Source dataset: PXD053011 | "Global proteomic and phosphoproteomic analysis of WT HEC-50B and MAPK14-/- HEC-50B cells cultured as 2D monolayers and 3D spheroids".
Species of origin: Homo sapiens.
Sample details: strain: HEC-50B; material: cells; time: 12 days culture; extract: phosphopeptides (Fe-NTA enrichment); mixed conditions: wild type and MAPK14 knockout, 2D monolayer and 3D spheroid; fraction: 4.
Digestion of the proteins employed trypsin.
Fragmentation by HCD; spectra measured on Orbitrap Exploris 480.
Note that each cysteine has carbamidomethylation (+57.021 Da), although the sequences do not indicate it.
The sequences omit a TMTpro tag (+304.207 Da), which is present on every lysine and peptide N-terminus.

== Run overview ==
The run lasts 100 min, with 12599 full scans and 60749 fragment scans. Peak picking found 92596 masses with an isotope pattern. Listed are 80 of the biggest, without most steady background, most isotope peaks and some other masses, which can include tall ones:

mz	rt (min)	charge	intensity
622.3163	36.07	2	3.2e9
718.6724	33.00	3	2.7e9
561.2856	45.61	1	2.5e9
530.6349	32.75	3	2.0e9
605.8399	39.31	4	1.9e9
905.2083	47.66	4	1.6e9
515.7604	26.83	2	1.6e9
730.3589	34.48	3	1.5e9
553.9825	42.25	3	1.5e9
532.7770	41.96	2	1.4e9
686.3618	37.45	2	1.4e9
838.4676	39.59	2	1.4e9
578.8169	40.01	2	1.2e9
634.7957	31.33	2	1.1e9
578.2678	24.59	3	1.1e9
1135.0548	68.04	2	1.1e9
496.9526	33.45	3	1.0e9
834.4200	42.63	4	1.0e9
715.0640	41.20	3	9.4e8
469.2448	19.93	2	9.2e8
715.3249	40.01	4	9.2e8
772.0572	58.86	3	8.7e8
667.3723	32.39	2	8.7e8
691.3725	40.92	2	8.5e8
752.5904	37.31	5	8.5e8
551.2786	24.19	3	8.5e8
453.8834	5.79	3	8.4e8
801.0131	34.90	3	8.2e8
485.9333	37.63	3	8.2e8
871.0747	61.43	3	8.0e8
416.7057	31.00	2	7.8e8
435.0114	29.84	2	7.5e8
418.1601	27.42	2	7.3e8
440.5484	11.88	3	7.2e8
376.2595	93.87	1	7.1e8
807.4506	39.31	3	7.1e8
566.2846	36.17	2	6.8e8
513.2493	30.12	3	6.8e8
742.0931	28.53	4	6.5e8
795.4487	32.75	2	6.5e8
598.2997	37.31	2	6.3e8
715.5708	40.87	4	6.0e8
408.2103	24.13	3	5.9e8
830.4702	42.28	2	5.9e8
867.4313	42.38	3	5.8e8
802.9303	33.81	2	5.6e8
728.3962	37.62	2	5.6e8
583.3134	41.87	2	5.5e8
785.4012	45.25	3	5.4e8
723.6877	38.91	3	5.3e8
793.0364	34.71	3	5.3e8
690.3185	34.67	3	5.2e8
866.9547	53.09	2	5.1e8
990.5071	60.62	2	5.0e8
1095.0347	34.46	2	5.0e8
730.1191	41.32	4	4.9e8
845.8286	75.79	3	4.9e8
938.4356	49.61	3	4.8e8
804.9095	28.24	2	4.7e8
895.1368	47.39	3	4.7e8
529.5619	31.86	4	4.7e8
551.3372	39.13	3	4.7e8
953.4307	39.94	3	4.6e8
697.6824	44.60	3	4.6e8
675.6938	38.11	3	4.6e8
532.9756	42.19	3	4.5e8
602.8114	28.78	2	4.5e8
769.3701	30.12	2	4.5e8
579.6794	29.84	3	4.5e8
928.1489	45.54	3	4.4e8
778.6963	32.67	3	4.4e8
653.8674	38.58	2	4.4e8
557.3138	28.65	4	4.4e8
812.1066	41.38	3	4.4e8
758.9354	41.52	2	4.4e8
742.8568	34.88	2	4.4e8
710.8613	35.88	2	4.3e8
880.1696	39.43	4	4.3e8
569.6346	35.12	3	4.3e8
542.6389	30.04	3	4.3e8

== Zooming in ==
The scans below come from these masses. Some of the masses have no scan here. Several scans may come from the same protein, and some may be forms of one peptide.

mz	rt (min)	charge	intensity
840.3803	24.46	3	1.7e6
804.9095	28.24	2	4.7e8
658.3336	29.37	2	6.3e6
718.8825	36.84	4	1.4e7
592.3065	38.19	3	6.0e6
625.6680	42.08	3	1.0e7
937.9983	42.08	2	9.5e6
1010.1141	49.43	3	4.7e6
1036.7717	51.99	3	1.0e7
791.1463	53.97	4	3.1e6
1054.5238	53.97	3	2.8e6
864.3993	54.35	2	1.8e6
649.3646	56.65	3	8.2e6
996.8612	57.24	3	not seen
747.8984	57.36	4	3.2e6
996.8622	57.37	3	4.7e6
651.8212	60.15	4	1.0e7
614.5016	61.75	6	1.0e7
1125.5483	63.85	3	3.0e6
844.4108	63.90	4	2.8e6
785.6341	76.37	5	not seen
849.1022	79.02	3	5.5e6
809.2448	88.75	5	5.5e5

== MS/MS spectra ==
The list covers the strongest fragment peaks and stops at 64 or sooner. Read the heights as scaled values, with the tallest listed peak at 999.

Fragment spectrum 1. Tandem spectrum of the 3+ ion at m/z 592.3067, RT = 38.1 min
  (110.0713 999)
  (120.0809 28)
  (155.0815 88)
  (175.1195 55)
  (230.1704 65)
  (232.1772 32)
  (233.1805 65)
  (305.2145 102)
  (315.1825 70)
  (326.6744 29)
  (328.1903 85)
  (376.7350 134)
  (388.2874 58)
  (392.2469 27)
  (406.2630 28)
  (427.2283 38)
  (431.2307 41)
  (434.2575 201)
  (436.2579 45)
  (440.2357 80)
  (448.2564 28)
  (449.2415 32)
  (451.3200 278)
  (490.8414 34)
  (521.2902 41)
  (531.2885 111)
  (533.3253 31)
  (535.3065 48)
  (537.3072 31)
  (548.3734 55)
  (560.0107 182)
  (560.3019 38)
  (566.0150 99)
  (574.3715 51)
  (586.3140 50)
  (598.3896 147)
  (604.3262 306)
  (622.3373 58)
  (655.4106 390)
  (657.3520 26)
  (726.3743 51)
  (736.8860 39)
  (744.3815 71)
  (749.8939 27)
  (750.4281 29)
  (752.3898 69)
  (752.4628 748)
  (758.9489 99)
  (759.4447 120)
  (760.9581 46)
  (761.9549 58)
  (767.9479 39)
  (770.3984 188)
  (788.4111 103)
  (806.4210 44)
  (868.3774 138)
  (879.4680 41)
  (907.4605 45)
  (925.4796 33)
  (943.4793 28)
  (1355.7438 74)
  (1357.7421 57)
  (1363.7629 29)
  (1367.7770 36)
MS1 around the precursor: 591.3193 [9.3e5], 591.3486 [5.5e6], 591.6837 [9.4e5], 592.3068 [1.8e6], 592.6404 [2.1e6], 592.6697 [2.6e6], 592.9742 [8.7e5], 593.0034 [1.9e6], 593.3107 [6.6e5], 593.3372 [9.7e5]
Shortlist:
  ETS[Phospho]PSHPGFK [secure, 98%]
Ion assignments: immonium H at 110.0713 | y4 at 752.4628 | y3 at 655.4106 | b3-H3PO4 at 604.3262 | y1 at 451.3200 | b1 at 434.2575 | y2 at 598.3896 | b5-H2O at 868.3774 | y4^2 at 376.7350 | b5-H3PO4 at 788.4111 | tag ion at 305.2145 | int PG at 155.0815 | y9-H3PO4^2 at 622.3373 | b2 at 535.3065 | b6-H3PO4 at 925.4796 | y7^2 at 537.3072 | a1 at 406.2630 | immonium F at 120.0809

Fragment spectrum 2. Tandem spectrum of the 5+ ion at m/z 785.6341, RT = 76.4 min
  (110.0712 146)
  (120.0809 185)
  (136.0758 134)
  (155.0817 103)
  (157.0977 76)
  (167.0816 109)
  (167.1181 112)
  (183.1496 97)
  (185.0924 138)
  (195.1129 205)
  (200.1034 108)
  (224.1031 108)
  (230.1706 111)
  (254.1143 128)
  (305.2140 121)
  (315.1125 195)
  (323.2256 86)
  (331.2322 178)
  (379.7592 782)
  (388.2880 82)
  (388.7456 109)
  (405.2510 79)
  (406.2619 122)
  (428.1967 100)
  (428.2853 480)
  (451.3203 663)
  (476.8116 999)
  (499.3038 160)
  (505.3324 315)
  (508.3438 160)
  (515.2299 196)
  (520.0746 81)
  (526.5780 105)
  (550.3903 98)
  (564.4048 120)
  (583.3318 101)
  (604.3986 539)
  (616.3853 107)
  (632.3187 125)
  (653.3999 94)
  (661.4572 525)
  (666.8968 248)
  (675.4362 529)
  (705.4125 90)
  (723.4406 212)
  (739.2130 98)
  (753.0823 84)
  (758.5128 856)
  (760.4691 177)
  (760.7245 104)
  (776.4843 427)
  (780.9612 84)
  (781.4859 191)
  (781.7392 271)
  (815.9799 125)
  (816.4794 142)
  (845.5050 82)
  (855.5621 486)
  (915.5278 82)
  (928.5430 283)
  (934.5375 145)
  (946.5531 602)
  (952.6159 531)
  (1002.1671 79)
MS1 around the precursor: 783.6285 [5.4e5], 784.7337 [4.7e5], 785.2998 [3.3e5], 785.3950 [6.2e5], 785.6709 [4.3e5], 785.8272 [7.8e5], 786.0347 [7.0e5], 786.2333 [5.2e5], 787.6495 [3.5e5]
Shortlist:
  TVVATST[Phospho]PPPLINAQQASPGCISPSLPPPPLK [uncertain, 55%]
  TVVATS[Phospho]TPPPLINAQQASPGCISPSLPPPPLK [outside chance, 25%]
Ion assignments for the leading candidate: y6^2 at 476.8116 | y4 at 758.5128 | y4^2 at 379.7592 | y1 at 451.3203 | b7-H3PO4 at 946.5531 | b3 at 604.3986 | y6 at 952.6159 | b4 at 675.4362 | y3 at 661.4572 | y5 at 855.5621 | y5^2 at 428.2853 | b5 at 776.4843 | b2 at 505.3324 | int PP at 195.1129 | int PGCIS at 515.2299 | int PGC at 315.1125 | y3^2 at 331.2322 | int SP at 185.0924 | b1 at 406.2619 | tag ion at 305.2140 | y2 at 564.4048 | int PP-CO at 167.1181 | int SP-H2O at 167.0816 | int AQ at 200.1034 | y9-H2O^2 at 616.3853 | int PG at 155.0817 | int PGCI at 428.1967 | b6-H2O at 845.5050 | int PPPL at 405.2510 | int SP-CO at 157.0977

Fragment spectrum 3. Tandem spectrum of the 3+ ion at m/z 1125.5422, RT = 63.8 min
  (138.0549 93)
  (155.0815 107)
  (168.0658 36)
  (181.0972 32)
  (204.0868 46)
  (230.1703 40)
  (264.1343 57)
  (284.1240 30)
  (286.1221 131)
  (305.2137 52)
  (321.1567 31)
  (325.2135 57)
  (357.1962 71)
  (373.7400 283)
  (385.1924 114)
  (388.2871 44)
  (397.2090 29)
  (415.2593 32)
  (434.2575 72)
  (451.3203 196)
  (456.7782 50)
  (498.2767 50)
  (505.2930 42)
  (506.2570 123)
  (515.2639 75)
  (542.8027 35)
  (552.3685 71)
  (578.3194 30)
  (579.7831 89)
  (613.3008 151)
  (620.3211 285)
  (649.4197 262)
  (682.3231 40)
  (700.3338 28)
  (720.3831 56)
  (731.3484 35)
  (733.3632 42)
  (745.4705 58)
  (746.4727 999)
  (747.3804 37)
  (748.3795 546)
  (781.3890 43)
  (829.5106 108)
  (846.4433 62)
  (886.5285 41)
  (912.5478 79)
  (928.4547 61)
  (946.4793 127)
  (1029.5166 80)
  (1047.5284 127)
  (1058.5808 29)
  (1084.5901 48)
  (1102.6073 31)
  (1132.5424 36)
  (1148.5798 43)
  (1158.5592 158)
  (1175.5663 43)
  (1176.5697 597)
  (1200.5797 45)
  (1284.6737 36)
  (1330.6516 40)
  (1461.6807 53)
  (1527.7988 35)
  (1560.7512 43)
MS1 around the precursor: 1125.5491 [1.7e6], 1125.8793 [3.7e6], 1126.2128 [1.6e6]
Shortlist:
  EADQPTTEPGMVLDSVEAGDTT[Phospho]PPTK [secure, 98%]
Ion assignments: y4 at 746.4727 | b8 at 1176.5697 | b4 at 748.3795 | b3 at 620.3211 | y4^2 at 373.7400 | y3 at 649.4197 | y1 at 451.3203 | b8-H2O at 1158.5592 | int PGMVLD at 613.3008 | int PGM at 286.1221 | b7 at 1047.5284 | b6 at 946.4793 | y6-NH3^2 at 506.2570 | int PGMV at 385.1924 | y5-H3PO4 at 829.5106 | int PG at 155.0815 | b7-H2O at 1029.5166 | b1 at 434.2575 | y2 at 552.3685 | y3^2 at 325.2135 | a4 at 720.3831 | b11 at 1461.6807 | tag ion at 305.2137 | int PGMVL at 498.2767 | y8 at 1200.5797 | a8 at 1148.5798 | b12 at 1560.7512 | b2 at 505.2930 | b10 at 1330.6516 | b4-NH3 at 731.3484 | y5-H3PO4^2 at 415.2593 | y8-H3PO4 at 1102.6073 | int EPG at 284.1240

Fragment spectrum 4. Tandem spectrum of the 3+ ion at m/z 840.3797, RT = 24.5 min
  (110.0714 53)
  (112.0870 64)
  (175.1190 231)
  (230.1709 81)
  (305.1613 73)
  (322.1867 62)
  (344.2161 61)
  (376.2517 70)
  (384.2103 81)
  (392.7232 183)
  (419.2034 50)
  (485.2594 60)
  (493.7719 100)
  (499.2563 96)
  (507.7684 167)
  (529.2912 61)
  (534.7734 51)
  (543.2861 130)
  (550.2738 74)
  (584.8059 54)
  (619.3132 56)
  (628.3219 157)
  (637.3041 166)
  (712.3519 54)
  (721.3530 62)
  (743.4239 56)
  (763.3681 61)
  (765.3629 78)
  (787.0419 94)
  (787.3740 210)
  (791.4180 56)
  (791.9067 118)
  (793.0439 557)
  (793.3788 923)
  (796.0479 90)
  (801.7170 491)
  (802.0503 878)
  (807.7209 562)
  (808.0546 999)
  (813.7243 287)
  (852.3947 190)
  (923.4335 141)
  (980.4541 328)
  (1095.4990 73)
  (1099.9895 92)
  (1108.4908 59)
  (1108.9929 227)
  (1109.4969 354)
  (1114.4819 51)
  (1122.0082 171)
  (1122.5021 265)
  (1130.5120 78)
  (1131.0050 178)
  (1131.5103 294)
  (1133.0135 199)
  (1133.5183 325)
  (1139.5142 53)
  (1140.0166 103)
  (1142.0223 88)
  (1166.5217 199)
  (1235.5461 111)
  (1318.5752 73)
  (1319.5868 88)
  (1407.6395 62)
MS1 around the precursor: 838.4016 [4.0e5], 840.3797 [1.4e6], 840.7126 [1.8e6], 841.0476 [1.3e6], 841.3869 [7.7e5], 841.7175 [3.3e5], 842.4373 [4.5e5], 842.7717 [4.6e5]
Shortlist:
  AHRDTEATS[Phospho]GEGASQSNNFR [uncertain, 50%]
  AHRDTEAT[Phospho]SGEGASQSNNFR [uncertain, 45%]
Ion assignments for the leading candidate: p-H3PO4^3+i at 808.0546 | p-H3PO4^3 at 807.7209 | y10 at 1109.4969 | y9 at 980.4541 | y1 at 175.1190 | y11 at 1166.5217 | y7 at 852.3947 | b4^2 at 392.7232 | b6^2 at 507.7684 | y5 at 637.3041 | b9-H3PO4^2 at 628.3219 | y8 at 923.4335 | b7^2 at 543.2861 | y12-H3PO4 at 1235.5461 | b6-NH3^2 at 499.2563 | b4-NH3^2 at 384.2103 | y6 at 765.3629 | y4 at 550.2738 | y2-NH3 at 305.1613 | b1 at 376.2517 | immonium R-NH3 at 112.0870 | b11-H3PO4^2 at 721.3530 | y2 at 322.1867 | b8-H2O^2 at 584.8059 | immonium H at 110.0714 | b7-NH3^2 at 534.7734 | y3-NH3 at 419.2034

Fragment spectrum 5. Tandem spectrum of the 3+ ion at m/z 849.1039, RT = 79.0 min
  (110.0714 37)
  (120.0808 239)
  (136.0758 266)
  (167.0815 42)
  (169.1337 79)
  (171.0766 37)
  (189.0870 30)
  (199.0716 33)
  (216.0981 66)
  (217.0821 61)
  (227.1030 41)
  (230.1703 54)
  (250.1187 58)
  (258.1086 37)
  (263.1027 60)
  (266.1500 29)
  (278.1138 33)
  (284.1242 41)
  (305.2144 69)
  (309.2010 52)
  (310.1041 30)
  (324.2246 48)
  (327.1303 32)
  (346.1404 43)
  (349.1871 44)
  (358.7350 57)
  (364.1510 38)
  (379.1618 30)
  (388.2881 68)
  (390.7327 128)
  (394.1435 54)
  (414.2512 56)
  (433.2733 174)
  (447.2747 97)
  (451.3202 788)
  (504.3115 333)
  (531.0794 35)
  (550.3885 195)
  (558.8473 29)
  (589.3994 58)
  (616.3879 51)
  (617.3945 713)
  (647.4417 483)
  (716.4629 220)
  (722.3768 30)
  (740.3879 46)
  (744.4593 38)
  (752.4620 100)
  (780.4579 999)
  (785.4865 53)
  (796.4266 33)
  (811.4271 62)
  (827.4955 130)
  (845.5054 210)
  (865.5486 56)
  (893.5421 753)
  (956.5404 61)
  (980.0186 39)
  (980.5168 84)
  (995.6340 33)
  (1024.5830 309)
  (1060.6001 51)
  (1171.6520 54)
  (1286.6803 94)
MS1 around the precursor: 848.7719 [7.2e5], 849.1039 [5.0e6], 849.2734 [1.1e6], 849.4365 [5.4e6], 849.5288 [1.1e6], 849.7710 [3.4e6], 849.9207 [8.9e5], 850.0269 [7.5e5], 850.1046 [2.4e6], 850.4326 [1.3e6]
Shortlist:
  QALYLMFDTSQES[Phospho]PVK [secure, 99%]
Ion assignments: b4 at 780.4579 | y1 at 451.3202 | b5 at 893.5421 | b3 at 617.3945 | y3 at 647.4417 | b2 at 504.3115 | b6 at 1024.5830 | immonium Y at 136.0758 | immonium F at 120.0808 | y4-H3PO4 at 716.4629 | y5-H3PO4 at 845.5054 | y2 at 550.3885 | b1 at 433.2733 | a4 at 752.4620 | b8 at 1286.6803 | tag ion at 305.2144 | int SQ at 216.0981 | int DT at 217.0821 | int FD at 263.1027 | a3 at 589.3994 | y4-H3PO4^2 at 358.7350 | a5 at 865.5486 | int MFD at 394.1435 | b7 at 1171.6520 | y7-H3PO4 at 1060.6001 | y3^2 at 324.2246 | int FDT-H2O at 346.1404 | int FDT at 364.1510 | int QE at 258.1086 | int TS-H2O at 171.0766 | y4-H2O at 796.4266 | int DT-H2O at 199.0716 | int TS at 189.0870

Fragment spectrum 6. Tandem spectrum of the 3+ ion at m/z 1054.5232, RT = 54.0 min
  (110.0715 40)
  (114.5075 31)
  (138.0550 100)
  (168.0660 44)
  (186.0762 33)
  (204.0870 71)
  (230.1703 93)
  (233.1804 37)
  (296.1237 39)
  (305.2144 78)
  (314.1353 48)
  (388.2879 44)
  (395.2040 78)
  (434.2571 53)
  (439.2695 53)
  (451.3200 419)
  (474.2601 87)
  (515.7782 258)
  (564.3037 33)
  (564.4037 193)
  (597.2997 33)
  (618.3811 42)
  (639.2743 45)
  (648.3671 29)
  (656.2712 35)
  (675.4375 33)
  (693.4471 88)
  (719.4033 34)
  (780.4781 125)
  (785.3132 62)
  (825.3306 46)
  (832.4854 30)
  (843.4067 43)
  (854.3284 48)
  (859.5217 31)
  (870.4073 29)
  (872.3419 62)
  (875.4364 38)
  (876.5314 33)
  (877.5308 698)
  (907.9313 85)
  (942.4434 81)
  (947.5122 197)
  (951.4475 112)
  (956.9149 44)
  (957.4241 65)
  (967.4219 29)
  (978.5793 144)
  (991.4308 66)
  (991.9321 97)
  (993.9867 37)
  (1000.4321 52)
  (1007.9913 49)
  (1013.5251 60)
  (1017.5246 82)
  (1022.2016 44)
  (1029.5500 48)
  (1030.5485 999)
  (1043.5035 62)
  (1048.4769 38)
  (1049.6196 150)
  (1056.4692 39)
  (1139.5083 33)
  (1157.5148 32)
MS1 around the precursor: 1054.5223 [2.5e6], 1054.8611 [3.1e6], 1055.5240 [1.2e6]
Shortlist:
  EERIDT[Phospho]PPACTEESIATPSEIK [secure, 99%]
Ion assignments: b6-H3PO4 at 1030.5485 | y5 at 877.5308 | y1 at 451.3200 | b6-H3PO4^2 at 515.7782 | b5 at 947.5122 | y2 at 564.4037 | y7 at 1049.6196 | y6 at 978.5793 | y4 at 780.4781 | b14-H3PO4^2 at 951.4475 | b14-H2O^2+i at 991.9321 | y3 at 693.4471 | b5^2 at 474.2601 | b13-H3PO4^2 at 907.9313 | y16^2 at 1017.5246 | tag ion at 305.2144 | b14-H2O^2 at 991.4308 | b13^2+i at 957.4241 | b16-H3PO4^2 at 1043.5035 | b1 at 434.2571 | y5^2 at 439.2695 | b14^2 at 1000.4321 | b15-H3PO4^2 at 1007.9913 | int PSE at 314.1353 | b13^2 at 956.9149 | b12-H3PO4^2 at 843.4067 | int PSE-H2O at 296.1237 | int PPACTE at 656.2712 | b3 at 719.4033 | y3-H2O at 675.4375 | b7-H3PO4^2 at 564.3037 | y5-H2O at 859.5217 | b4 at 832.4854

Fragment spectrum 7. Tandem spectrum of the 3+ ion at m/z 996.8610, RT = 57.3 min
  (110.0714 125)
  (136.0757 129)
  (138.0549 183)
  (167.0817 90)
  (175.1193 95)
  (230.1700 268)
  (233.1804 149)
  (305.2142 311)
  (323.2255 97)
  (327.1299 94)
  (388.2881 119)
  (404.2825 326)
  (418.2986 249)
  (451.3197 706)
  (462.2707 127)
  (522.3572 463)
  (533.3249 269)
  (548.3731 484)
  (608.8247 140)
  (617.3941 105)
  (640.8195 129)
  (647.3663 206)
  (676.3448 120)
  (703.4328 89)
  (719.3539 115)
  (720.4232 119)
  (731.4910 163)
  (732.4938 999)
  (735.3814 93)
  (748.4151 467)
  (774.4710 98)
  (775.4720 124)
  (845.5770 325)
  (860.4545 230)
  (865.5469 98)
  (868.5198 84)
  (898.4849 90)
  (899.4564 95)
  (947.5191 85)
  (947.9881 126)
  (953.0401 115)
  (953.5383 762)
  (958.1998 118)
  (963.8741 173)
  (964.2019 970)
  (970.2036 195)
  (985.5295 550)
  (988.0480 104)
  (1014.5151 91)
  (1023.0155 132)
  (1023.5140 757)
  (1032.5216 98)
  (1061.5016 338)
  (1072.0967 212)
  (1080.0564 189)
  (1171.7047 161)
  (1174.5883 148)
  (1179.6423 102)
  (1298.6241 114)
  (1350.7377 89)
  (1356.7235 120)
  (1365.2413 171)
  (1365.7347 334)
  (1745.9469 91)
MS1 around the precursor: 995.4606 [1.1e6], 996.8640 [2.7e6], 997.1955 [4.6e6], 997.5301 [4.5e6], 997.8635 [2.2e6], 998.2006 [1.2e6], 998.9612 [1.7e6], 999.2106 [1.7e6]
Shortlist:
  LDNTPAS[Phospho]PPRSPAEPNDIPIAK [secure, 98%]
Ion assignments: y4 at 732.4938 | p-H3PO4^3 at 964.2019 | y15^2 at 953.5383 | b17-H3PO4^2 at 1023.5140 | y1 at 451.3197 | b7-H3PO4 at 985.5295 | b4 at 748.4151 | y2 at 522.3572 | y5 at 845.5770 | tag ion at 305.2142 | b2 at 533.3249 | b1 at 418.2986 | b14-H3PO4^2 at 860.4545 | y18-H3PO4^2 at 1072.0967 | b3 at 647.3663 | b18-H3PO4^2 at 1080.0564 | y8 at 1171.7047 | a4 at 720.4232 | y16-H3PO4^2 at 988.0480 | b9-H3PO4 at 1179.6423 | int PND at 327.1299

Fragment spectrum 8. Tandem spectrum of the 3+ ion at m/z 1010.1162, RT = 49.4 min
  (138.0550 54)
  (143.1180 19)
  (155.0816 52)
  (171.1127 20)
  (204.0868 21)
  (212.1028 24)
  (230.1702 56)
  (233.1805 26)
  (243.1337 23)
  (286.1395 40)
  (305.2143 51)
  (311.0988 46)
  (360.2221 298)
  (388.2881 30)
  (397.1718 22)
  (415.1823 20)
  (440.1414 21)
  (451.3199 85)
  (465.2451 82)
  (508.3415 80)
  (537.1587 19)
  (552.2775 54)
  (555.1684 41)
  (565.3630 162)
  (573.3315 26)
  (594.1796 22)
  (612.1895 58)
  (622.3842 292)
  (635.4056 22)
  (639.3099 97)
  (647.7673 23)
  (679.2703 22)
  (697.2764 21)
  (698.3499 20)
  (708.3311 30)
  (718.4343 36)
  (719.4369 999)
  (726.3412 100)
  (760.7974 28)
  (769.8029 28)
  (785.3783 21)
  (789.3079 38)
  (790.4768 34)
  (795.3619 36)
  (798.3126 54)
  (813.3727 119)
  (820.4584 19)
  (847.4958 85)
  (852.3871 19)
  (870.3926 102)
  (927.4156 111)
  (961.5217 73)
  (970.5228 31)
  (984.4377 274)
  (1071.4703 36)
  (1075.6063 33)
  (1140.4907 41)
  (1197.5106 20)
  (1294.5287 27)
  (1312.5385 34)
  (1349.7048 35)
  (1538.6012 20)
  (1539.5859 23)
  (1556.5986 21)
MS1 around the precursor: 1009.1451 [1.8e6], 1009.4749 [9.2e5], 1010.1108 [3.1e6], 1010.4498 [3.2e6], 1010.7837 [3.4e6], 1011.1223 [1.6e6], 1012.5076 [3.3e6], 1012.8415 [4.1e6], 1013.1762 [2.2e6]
Shortlist:
  CSSSSGGGSS[Phospho]GDEDGLELDGAPGGGK [probable, 95%]
Ion assignments: y5 at 719.4369 | y5^2 at 360.2221 | y4 at 622.3842 | b8 at 984.4377 | y3 at 565.3630 | b5 at 813.3727 | b7 at 927.4156 | b6 at 870.3926 | b4 at 726.3412 | b3 at 639.3099 | y7 at 847.4958 | y1 at 451.3199 | b1 at 465.2451 | y2 at 508.3415 | b2 at 552.2775 | int PG at 155.0816 | tag ion at 305.2143 | b10-H3PO4 at 1140.4907 | int DGL at 286.1395 | b5-H2O at 795.3619 | b9 at 1071.4703 | b12-H3PO4 at 1312.5385 | y6 at 790.4768 | y9 at 1075.6063 | b4-H2O at 708.3311 | int PGG at 212.1028 | int LE at 243.1337 | a5 at 785.3783 | b14-H3PO4 at 1556.5986 | int EDGL at 415.1823 | a4 at 698.3499 | b11-H3PO4 at 1197.5106 | int GL at 171.1127 | b6-H2O at 852.3871 | int GL-CO at 143.1180

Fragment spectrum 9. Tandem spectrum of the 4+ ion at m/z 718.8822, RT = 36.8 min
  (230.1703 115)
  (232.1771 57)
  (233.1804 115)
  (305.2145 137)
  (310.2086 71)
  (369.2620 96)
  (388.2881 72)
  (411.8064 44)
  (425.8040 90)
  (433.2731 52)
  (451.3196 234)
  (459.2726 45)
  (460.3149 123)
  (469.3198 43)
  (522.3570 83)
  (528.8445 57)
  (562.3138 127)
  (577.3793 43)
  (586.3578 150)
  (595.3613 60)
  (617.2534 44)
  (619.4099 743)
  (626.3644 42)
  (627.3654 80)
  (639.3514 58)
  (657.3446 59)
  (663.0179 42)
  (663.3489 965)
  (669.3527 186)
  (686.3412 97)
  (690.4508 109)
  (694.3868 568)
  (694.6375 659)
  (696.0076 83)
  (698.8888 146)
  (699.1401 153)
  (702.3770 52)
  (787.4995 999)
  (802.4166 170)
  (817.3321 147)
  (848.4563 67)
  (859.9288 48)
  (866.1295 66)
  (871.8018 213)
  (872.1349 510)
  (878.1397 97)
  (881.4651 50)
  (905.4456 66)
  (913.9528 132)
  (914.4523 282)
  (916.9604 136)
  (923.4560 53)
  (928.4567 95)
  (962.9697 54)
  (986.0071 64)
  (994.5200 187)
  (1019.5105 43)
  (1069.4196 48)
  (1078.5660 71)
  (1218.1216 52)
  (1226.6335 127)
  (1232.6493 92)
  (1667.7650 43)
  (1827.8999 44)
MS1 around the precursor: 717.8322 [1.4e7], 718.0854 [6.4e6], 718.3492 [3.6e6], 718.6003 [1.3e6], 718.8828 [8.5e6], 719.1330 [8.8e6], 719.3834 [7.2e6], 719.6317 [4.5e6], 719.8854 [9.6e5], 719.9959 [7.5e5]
Shortlist:
  KLS[Phospho]HDAESEREDPAPAK [secure, 99%]
Ion assignments: y5 at 787.4995 | y3 at 619.4099 | p-H3PO4^4+i at 694.6375 | p-H3PO4^4 at 694.3868 | y1 at 451.3196 | b12-H3PO4^2 at 994.5200 | y12^2 at 802.4166 | b5-H3PO4^2 at 586.3578 | tag ion at 305.2145 | b3-H3PO4^2 at 460.3149 | y4 at 690.4508 | b1^2 at 369.2620 | y14^2 at 928.4567 | b2^2 at 425.8040 | y2 at 522.3570 | b12^3 at 696.0076 | b14-H3PO4^2 at 1078.5660 | y3^2 at 310.2086 | b4-H3PO4^2 at 528.8445 | y15-H3PO4^2 at 962.9697 | y10^2 at 702.3770 | y13^2 at 859.9288 | y16-H3PO4^2 at 1019.5105

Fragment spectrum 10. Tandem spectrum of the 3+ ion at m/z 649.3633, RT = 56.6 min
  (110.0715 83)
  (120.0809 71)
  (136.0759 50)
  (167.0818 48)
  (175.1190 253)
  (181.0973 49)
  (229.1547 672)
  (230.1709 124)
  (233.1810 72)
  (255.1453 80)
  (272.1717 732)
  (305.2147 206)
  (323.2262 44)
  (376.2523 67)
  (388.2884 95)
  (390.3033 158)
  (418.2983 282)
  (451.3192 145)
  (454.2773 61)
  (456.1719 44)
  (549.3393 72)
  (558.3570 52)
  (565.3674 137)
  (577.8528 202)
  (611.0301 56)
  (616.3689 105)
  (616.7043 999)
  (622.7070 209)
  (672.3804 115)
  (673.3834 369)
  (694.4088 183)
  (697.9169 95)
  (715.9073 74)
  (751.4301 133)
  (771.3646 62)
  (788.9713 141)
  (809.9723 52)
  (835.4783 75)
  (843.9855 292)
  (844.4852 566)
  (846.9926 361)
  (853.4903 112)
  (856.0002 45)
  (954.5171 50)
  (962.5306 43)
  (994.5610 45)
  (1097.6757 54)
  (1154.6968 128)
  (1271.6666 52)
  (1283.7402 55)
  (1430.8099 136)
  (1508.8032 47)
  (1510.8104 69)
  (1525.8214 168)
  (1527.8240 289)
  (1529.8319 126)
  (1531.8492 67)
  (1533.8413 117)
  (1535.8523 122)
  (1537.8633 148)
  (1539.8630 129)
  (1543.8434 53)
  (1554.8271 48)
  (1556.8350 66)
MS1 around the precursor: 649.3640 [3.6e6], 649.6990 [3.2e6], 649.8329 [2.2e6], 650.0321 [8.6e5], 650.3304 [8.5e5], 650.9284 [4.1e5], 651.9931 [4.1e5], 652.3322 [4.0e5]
Shortlist:
  IFEGPNKLS[Phospho]PR [secure, 99%]
Ion assignments: p-H3PO4^3 at 616.7043 | y2 at 272.1717 | b1 at 418.2983 | y1 at 175.1190 | tag ion at 305.2147 | y8-H3PO4^2 at 577.8528 | b3 at 694.4088 | a1 at 390.3033 | b9-H3PO4^2 at 788.9713 | b2 at 565.3674 | y10-H3PO4 at 1430.8099 | b4 at 751.4301 | y8-H3PO4 at 1154.6968 | b7^2 at 697.9169 | y2-NH3 at 255.1453 | y10-H3PO4^2 at 715.9073 | y7-H3PO4^2 at 549.3393 | immonium F at 120.0809 | y4-H3PO4 at 454.2773 | y9-H3PO4 at 1283.7402 | y7-H3PO4 at 1097.6757 | b6 at 962.5306

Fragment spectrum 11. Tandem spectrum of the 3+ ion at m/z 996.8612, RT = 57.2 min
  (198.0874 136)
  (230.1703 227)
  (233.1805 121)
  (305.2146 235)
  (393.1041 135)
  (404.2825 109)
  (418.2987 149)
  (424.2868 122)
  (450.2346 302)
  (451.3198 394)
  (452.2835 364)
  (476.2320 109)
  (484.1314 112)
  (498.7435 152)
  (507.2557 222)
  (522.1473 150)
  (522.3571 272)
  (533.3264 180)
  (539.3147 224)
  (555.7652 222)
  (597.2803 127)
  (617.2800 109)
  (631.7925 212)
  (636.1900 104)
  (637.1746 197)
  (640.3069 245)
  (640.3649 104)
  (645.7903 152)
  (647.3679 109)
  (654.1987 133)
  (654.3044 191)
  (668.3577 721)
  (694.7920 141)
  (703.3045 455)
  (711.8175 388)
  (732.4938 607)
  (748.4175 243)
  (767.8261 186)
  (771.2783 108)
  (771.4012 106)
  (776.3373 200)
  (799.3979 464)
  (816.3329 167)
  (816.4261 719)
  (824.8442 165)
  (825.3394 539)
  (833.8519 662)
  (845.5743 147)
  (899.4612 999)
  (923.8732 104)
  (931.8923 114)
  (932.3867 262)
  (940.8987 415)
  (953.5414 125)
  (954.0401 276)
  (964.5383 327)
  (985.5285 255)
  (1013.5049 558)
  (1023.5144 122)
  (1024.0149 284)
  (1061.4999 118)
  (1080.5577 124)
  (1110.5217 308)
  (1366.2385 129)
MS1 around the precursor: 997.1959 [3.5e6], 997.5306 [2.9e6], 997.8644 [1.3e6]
Same precursor as scan 7 and at about the same time. The peaks in common include that scan's b2, b3, b4, y1, y2, y4, y5 and y15^2.
Shortlist:
  LDNTPAS[Phospho]PPRSPAEPNDIPIAK [favoured, 80%]
  LDNT[Phospho]PASPPRSPAEPNDIPIAK [outside chance, 5%]
Ion assignments for the leading candidate: y4 at 732.4938 | y1 at 451.3198 | b17-H3PO4^2+i at 1024.0149 | y15^2+i at 954.0401 | y2 at 522.3571 | b7-H3PO4 at 985.5285 | b4 at 748.4175 | tag ion at 305.2146 | b2 at 533.3264 | b1 at 418.2987 | y5 at 845.5743 | y15^2 at 953.5414 | b17-H3PO4^2 at 1023.5144 | b3 at 647.3679

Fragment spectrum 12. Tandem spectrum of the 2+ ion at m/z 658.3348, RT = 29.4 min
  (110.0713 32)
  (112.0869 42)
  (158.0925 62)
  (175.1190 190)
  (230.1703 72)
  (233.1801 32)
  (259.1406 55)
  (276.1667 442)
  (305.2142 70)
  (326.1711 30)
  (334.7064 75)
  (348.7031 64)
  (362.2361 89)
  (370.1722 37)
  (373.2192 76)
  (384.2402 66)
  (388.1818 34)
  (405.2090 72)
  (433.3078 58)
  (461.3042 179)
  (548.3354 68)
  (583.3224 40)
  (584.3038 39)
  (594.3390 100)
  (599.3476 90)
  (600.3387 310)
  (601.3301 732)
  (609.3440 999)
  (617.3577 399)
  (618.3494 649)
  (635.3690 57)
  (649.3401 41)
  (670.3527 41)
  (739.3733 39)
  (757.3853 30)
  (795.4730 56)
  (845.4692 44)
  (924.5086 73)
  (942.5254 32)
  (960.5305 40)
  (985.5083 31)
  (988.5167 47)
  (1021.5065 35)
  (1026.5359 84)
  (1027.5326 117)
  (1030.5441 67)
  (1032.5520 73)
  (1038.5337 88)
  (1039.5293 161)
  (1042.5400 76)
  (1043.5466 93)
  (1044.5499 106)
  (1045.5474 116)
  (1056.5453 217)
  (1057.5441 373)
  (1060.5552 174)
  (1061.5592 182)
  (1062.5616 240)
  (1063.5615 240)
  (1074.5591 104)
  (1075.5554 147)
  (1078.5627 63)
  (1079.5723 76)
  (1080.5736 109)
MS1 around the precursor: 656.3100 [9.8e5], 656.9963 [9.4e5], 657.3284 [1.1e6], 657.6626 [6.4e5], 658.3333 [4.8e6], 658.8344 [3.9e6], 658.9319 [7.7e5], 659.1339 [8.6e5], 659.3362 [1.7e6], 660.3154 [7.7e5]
Shortlist:
  GVSS[Phospho]PVETR [secure, 99%]
Ion assignments: p-H3PO4^2 at 609.3440 | y5 at 601.3301 | y2 at 276.1667 | b4-H3PO4 at 617.3577 | y1 at 175.1190 | b2 at 461.3042 | b1 at 362.2361 | y3 at 405.2090 | tag ion at 305.2142 | b3 at 548.3354 | y1-NH3 at 158.0925 | a2 at 433.3078 | y2-NH3 at 259.1406 | immonium R-NH3 at 112.0869 | y6-H3PO4 at 670.3527 | y5-H2O at 583.3224 | y5-NH3 at 584.3038 | y3-NH3 at 388.1818 | b7-H3PO4 at 942.5254 | y7-H3PO4 at 757.3853 | int PVE at 326.1711

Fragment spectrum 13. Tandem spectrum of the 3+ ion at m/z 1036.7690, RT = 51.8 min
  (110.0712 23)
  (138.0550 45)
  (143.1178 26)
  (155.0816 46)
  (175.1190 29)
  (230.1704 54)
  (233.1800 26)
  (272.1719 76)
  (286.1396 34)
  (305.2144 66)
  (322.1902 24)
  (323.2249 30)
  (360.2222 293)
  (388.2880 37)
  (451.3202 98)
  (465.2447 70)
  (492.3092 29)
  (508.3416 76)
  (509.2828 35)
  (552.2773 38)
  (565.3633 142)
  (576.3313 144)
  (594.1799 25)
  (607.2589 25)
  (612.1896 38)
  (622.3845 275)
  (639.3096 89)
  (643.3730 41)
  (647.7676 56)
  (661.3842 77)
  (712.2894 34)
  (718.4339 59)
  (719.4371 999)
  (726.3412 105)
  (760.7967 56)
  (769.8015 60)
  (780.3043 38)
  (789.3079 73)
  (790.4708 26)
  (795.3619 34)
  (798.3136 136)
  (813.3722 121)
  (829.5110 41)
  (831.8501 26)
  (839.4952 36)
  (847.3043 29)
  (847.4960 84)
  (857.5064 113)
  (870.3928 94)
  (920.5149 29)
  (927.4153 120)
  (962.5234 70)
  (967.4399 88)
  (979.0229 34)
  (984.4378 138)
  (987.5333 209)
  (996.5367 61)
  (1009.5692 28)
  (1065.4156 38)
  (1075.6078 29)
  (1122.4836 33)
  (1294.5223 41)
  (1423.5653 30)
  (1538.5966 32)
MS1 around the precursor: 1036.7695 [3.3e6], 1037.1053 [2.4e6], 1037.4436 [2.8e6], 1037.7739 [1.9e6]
Relative to scan 8, this peptide measures about 79.96 Da heavier. The peaks in common include scan 8's y2, y3, y4, y5, y5^2, y6, y7 and y9.
Shortlist:
  CSSSSGGGS[Phospho]S[Phospho]GDEDGLELDGAPGGGK [secure, 99%]
Ion assignments: y5 at 719.4371 | y5^2 at 360.2222 | y4 at 622.3845 | y3 at 565.3633 | b8 at 984.4378 | b5 at 813.3722 | b7 at 927.4153 | b4 at 726.3412 | y1 at 451.3202 | b6 at 870.3928 | b3 at 639.3096 | y7 at 847.4960 | y2 at 508.3416 | b1 at 465.2447 | y8 at 962.5234 | tag ion at 305.2144 | int PG at 155.0816 | b2 at 552.2773 | b5-H2O at 795.3619 | int DGL at 286.1396 | y9 at 1075.6078 | y6 at 790.4708

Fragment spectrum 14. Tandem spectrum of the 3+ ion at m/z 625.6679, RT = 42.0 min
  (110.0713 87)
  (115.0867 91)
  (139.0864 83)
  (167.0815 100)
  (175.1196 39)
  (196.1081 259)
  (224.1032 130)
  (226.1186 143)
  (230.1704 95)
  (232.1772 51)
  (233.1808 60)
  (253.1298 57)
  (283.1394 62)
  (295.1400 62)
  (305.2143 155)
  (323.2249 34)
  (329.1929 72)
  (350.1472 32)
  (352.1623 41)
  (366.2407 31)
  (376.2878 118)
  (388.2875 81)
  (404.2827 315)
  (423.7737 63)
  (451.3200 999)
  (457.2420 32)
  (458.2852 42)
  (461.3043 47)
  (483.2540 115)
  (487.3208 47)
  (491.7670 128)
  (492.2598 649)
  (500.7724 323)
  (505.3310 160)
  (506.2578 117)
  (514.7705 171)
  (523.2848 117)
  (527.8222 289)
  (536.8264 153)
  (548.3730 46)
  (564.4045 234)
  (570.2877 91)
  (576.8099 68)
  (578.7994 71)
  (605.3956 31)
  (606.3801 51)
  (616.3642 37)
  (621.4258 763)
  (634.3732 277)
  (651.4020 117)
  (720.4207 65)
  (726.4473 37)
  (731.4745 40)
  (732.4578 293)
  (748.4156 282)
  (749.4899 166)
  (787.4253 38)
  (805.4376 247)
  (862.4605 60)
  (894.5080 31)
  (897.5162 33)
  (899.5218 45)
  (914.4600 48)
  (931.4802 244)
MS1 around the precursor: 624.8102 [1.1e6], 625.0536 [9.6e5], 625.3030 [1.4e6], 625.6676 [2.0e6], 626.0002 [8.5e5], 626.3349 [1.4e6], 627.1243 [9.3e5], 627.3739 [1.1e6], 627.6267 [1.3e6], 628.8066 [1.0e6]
Shortlist:
  VTENGGS[Phospho]PQGIK [secure, 99%]
Ion assignments: y1 at 451.3200 | y3 at 621.4258 | b1 at 404.2827 | y4-NH3 at 732.4578 | b4 at 748.4156 | b3 at 634.3732 | b5 at 805.4376 | b7-H3PO4 at 931.4802 | y2 at 564.4045 | y4 at 749.4899 | b2 at 505.3310 | tag ion at 305.2143 | int PQ at 226.1186 | a1 at 376.2878 | a4 at 720.4207 | y5^2 at 423.7737 | int PQG at 283.1394 | b6 at 862.4605 | a3 at 606.3801 | b2-H2O at 487.3208 | y6-H3PO4^2 at 458.2852 | y4-H2O at 731.4745 | b5-H2O at 787.4253 | b3-H2O at 616.3642

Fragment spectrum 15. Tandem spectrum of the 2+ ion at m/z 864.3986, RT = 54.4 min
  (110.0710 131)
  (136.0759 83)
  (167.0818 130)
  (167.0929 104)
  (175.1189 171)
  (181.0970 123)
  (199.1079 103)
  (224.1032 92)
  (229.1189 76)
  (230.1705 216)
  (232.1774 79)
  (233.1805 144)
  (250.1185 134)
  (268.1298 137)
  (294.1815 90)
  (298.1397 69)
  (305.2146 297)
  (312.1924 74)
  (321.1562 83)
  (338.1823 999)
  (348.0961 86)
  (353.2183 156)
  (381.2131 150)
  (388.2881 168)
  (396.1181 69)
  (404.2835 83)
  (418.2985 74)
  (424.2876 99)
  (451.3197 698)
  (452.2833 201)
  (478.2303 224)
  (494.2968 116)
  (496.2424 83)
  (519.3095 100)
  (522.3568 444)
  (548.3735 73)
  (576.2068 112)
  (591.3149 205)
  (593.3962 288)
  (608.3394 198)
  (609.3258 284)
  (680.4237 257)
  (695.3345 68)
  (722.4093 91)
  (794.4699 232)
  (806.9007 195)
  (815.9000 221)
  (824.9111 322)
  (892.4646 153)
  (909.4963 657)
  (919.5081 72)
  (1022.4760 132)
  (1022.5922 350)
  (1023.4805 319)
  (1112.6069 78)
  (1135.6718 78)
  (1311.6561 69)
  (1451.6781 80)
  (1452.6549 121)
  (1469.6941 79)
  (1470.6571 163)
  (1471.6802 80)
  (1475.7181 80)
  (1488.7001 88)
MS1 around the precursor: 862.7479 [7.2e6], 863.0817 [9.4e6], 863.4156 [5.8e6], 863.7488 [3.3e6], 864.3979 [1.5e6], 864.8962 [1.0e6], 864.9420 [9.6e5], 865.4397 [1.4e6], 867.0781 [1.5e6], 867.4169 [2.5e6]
Shortlist:
  FSS[Phospho]PTEELDYR [probable, 90%]
  FS[Phospho]SPTEELDYR [outside chance, 10%]
Ion assignments for the leading candidate: y2 at 338.1823 | tag ion at 305.2146 | b1 at 452.2833 | b3-H3PO4 at 608.3394 | y1 at 175.1189 | y8 at 1022.4760 | a1 at 424.2876 | y2-NH3 at 321.1562 | immonium Y at 136.0759 | y5 at 695.3345

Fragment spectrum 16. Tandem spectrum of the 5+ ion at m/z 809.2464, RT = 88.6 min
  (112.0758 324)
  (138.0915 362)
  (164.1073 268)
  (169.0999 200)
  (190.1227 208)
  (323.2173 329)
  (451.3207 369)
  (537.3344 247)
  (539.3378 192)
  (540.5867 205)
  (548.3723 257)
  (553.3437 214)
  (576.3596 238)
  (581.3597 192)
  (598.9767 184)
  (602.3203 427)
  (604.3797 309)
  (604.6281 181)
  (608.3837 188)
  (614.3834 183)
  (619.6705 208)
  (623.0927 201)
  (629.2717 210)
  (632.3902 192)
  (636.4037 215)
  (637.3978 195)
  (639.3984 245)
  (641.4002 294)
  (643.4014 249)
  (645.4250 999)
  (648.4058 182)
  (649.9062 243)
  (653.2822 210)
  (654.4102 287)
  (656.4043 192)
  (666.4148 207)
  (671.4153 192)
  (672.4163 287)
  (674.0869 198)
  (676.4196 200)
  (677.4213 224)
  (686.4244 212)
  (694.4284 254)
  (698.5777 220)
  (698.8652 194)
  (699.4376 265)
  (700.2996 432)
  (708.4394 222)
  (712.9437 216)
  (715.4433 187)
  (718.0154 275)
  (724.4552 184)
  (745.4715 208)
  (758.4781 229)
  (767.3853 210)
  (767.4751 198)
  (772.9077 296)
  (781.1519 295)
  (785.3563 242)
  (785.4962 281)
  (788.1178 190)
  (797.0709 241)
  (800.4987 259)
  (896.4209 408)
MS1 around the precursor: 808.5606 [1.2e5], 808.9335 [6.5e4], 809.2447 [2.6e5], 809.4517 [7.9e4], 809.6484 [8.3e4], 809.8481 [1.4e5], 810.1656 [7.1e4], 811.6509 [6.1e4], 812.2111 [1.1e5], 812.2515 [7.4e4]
Shortlist:
  NS[Phospho]NPVIAELS[Phospho]QAINSGTLLSKPSPPLPPK [outside chance, 20%]
  NS[Phospho]NPVIAELSQAINSGTLLSKPS[Phospho]PPLPPK [outside chance, 15%]
  NS[Phospho]NPVIAELSQAINS[Phospho]GTLLSKPSPPLPPK [outside chance, 10%]
  NS[Phospho]NPVIAELSQAINSGT[Phospho]LLSKPSPPLPPK [outside chance, 5%]
Ion assignments for the leading candidate: y3 at 645.4250 | b3 at 700.2996 | b3-H3PO4 at 602.3203 | b5 at 896.4209 | y1 at 451.3207 | y3^2 at 323.2173 | y2 at 548.3723

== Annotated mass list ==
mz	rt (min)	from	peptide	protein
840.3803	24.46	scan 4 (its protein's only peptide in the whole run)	AHRDTEATS[Phospho]GEGASQSNNFR (site uncertain)	ZNF618 (rests on one peptide)
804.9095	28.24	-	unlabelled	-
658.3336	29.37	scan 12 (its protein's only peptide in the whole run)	GVSS[Phospho]PVETR	BICD1 (rests on one peptide)
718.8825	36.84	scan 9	KLS[Phospho]HDAESEREDPAPAK	RREB1
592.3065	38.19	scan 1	ETS[Phospho]PSHPGFK	TACC2
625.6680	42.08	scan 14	VTENGGS[Phospho]PQGIK	RREB1
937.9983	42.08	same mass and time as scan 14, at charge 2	VTENGGS[Phospho]PQGIK	RREB1
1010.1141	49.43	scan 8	CSSSSGGGSS[Phospho]GDEDGLELDGAPGGGK	RCC2
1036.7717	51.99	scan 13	CSSSSGGGS[Phospho]S[Phospho]GDEDGLELDGAPGGGK	RCC2
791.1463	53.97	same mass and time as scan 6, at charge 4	EERIDT[Phospho]PPACTEESIATPSEIK	PCF11
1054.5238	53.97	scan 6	EERIDT[Phospho]PPACTEESIATPSEIK	PCF11
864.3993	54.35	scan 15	FSS[Phospho]PTEELDYR (site uncertain)	TACC2
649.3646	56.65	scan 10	IFEGPNKLS[Phospho]PR	PCF11
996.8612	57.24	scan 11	LDNTPAS[Phospho]PPRSPAEPNDIPIAK (site uncertain)	TACC2
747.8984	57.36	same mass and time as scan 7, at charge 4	LDNTPAS[Phospho]PPRSPAEPNDIPIAK	TACC2
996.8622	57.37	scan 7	LDNTPAS[Phospho]PPRSPAEPNDIPIAK	TACC2
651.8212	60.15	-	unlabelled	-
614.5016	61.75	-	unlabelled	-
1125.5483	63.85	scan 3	EADQPTTEPGMVLDSVEAGDTT[Phospho]PPTK	PHACTR4
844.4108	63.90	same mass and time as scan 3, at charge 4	EADQPTTEPGMVLDSVEAGDTT[Phospho]PPTK	PHACTR4
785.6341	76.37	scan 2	TVVATST[Phospho]PPPLINAQQASPGCISPSLPPPPLK (uncertain)	RREB1, if the peptide is right
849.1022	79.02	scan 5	QALYLMFDTSQES[Phospho]PVK	TACC2
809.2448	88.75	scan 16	NS[Phospho]NPVIAELS[Phospho]QAINSGTLLSKPSPPLPPK (only a guess)	PHACTR4, if the peptide is right

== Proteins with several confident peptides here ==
- Scans 1, 5, 7, 11 and 15: 4 peptides of Transforming acidic coiled-coil-containing protein 2 (TACC2, O95359). These scans cover residues 857-866, 2311-2332, 2510-2520 and 2545-2560 of its 2948 residues.
- Scans 6 and 10: 2 peptides of Pre-mRNA cleavage complex 2 protein Pcf11 (PCF11, O94913). These scans cover residues 769-779 and 1525-1546 of its 1555 residues.
- Scans 9 and 14: 2 peptides of Ras-responsive element-binding protein 1 (RREB1, Q92766). These scans cover residues 30-41 and 173-189 of its 1687 residues. Scan 2 may belong here too.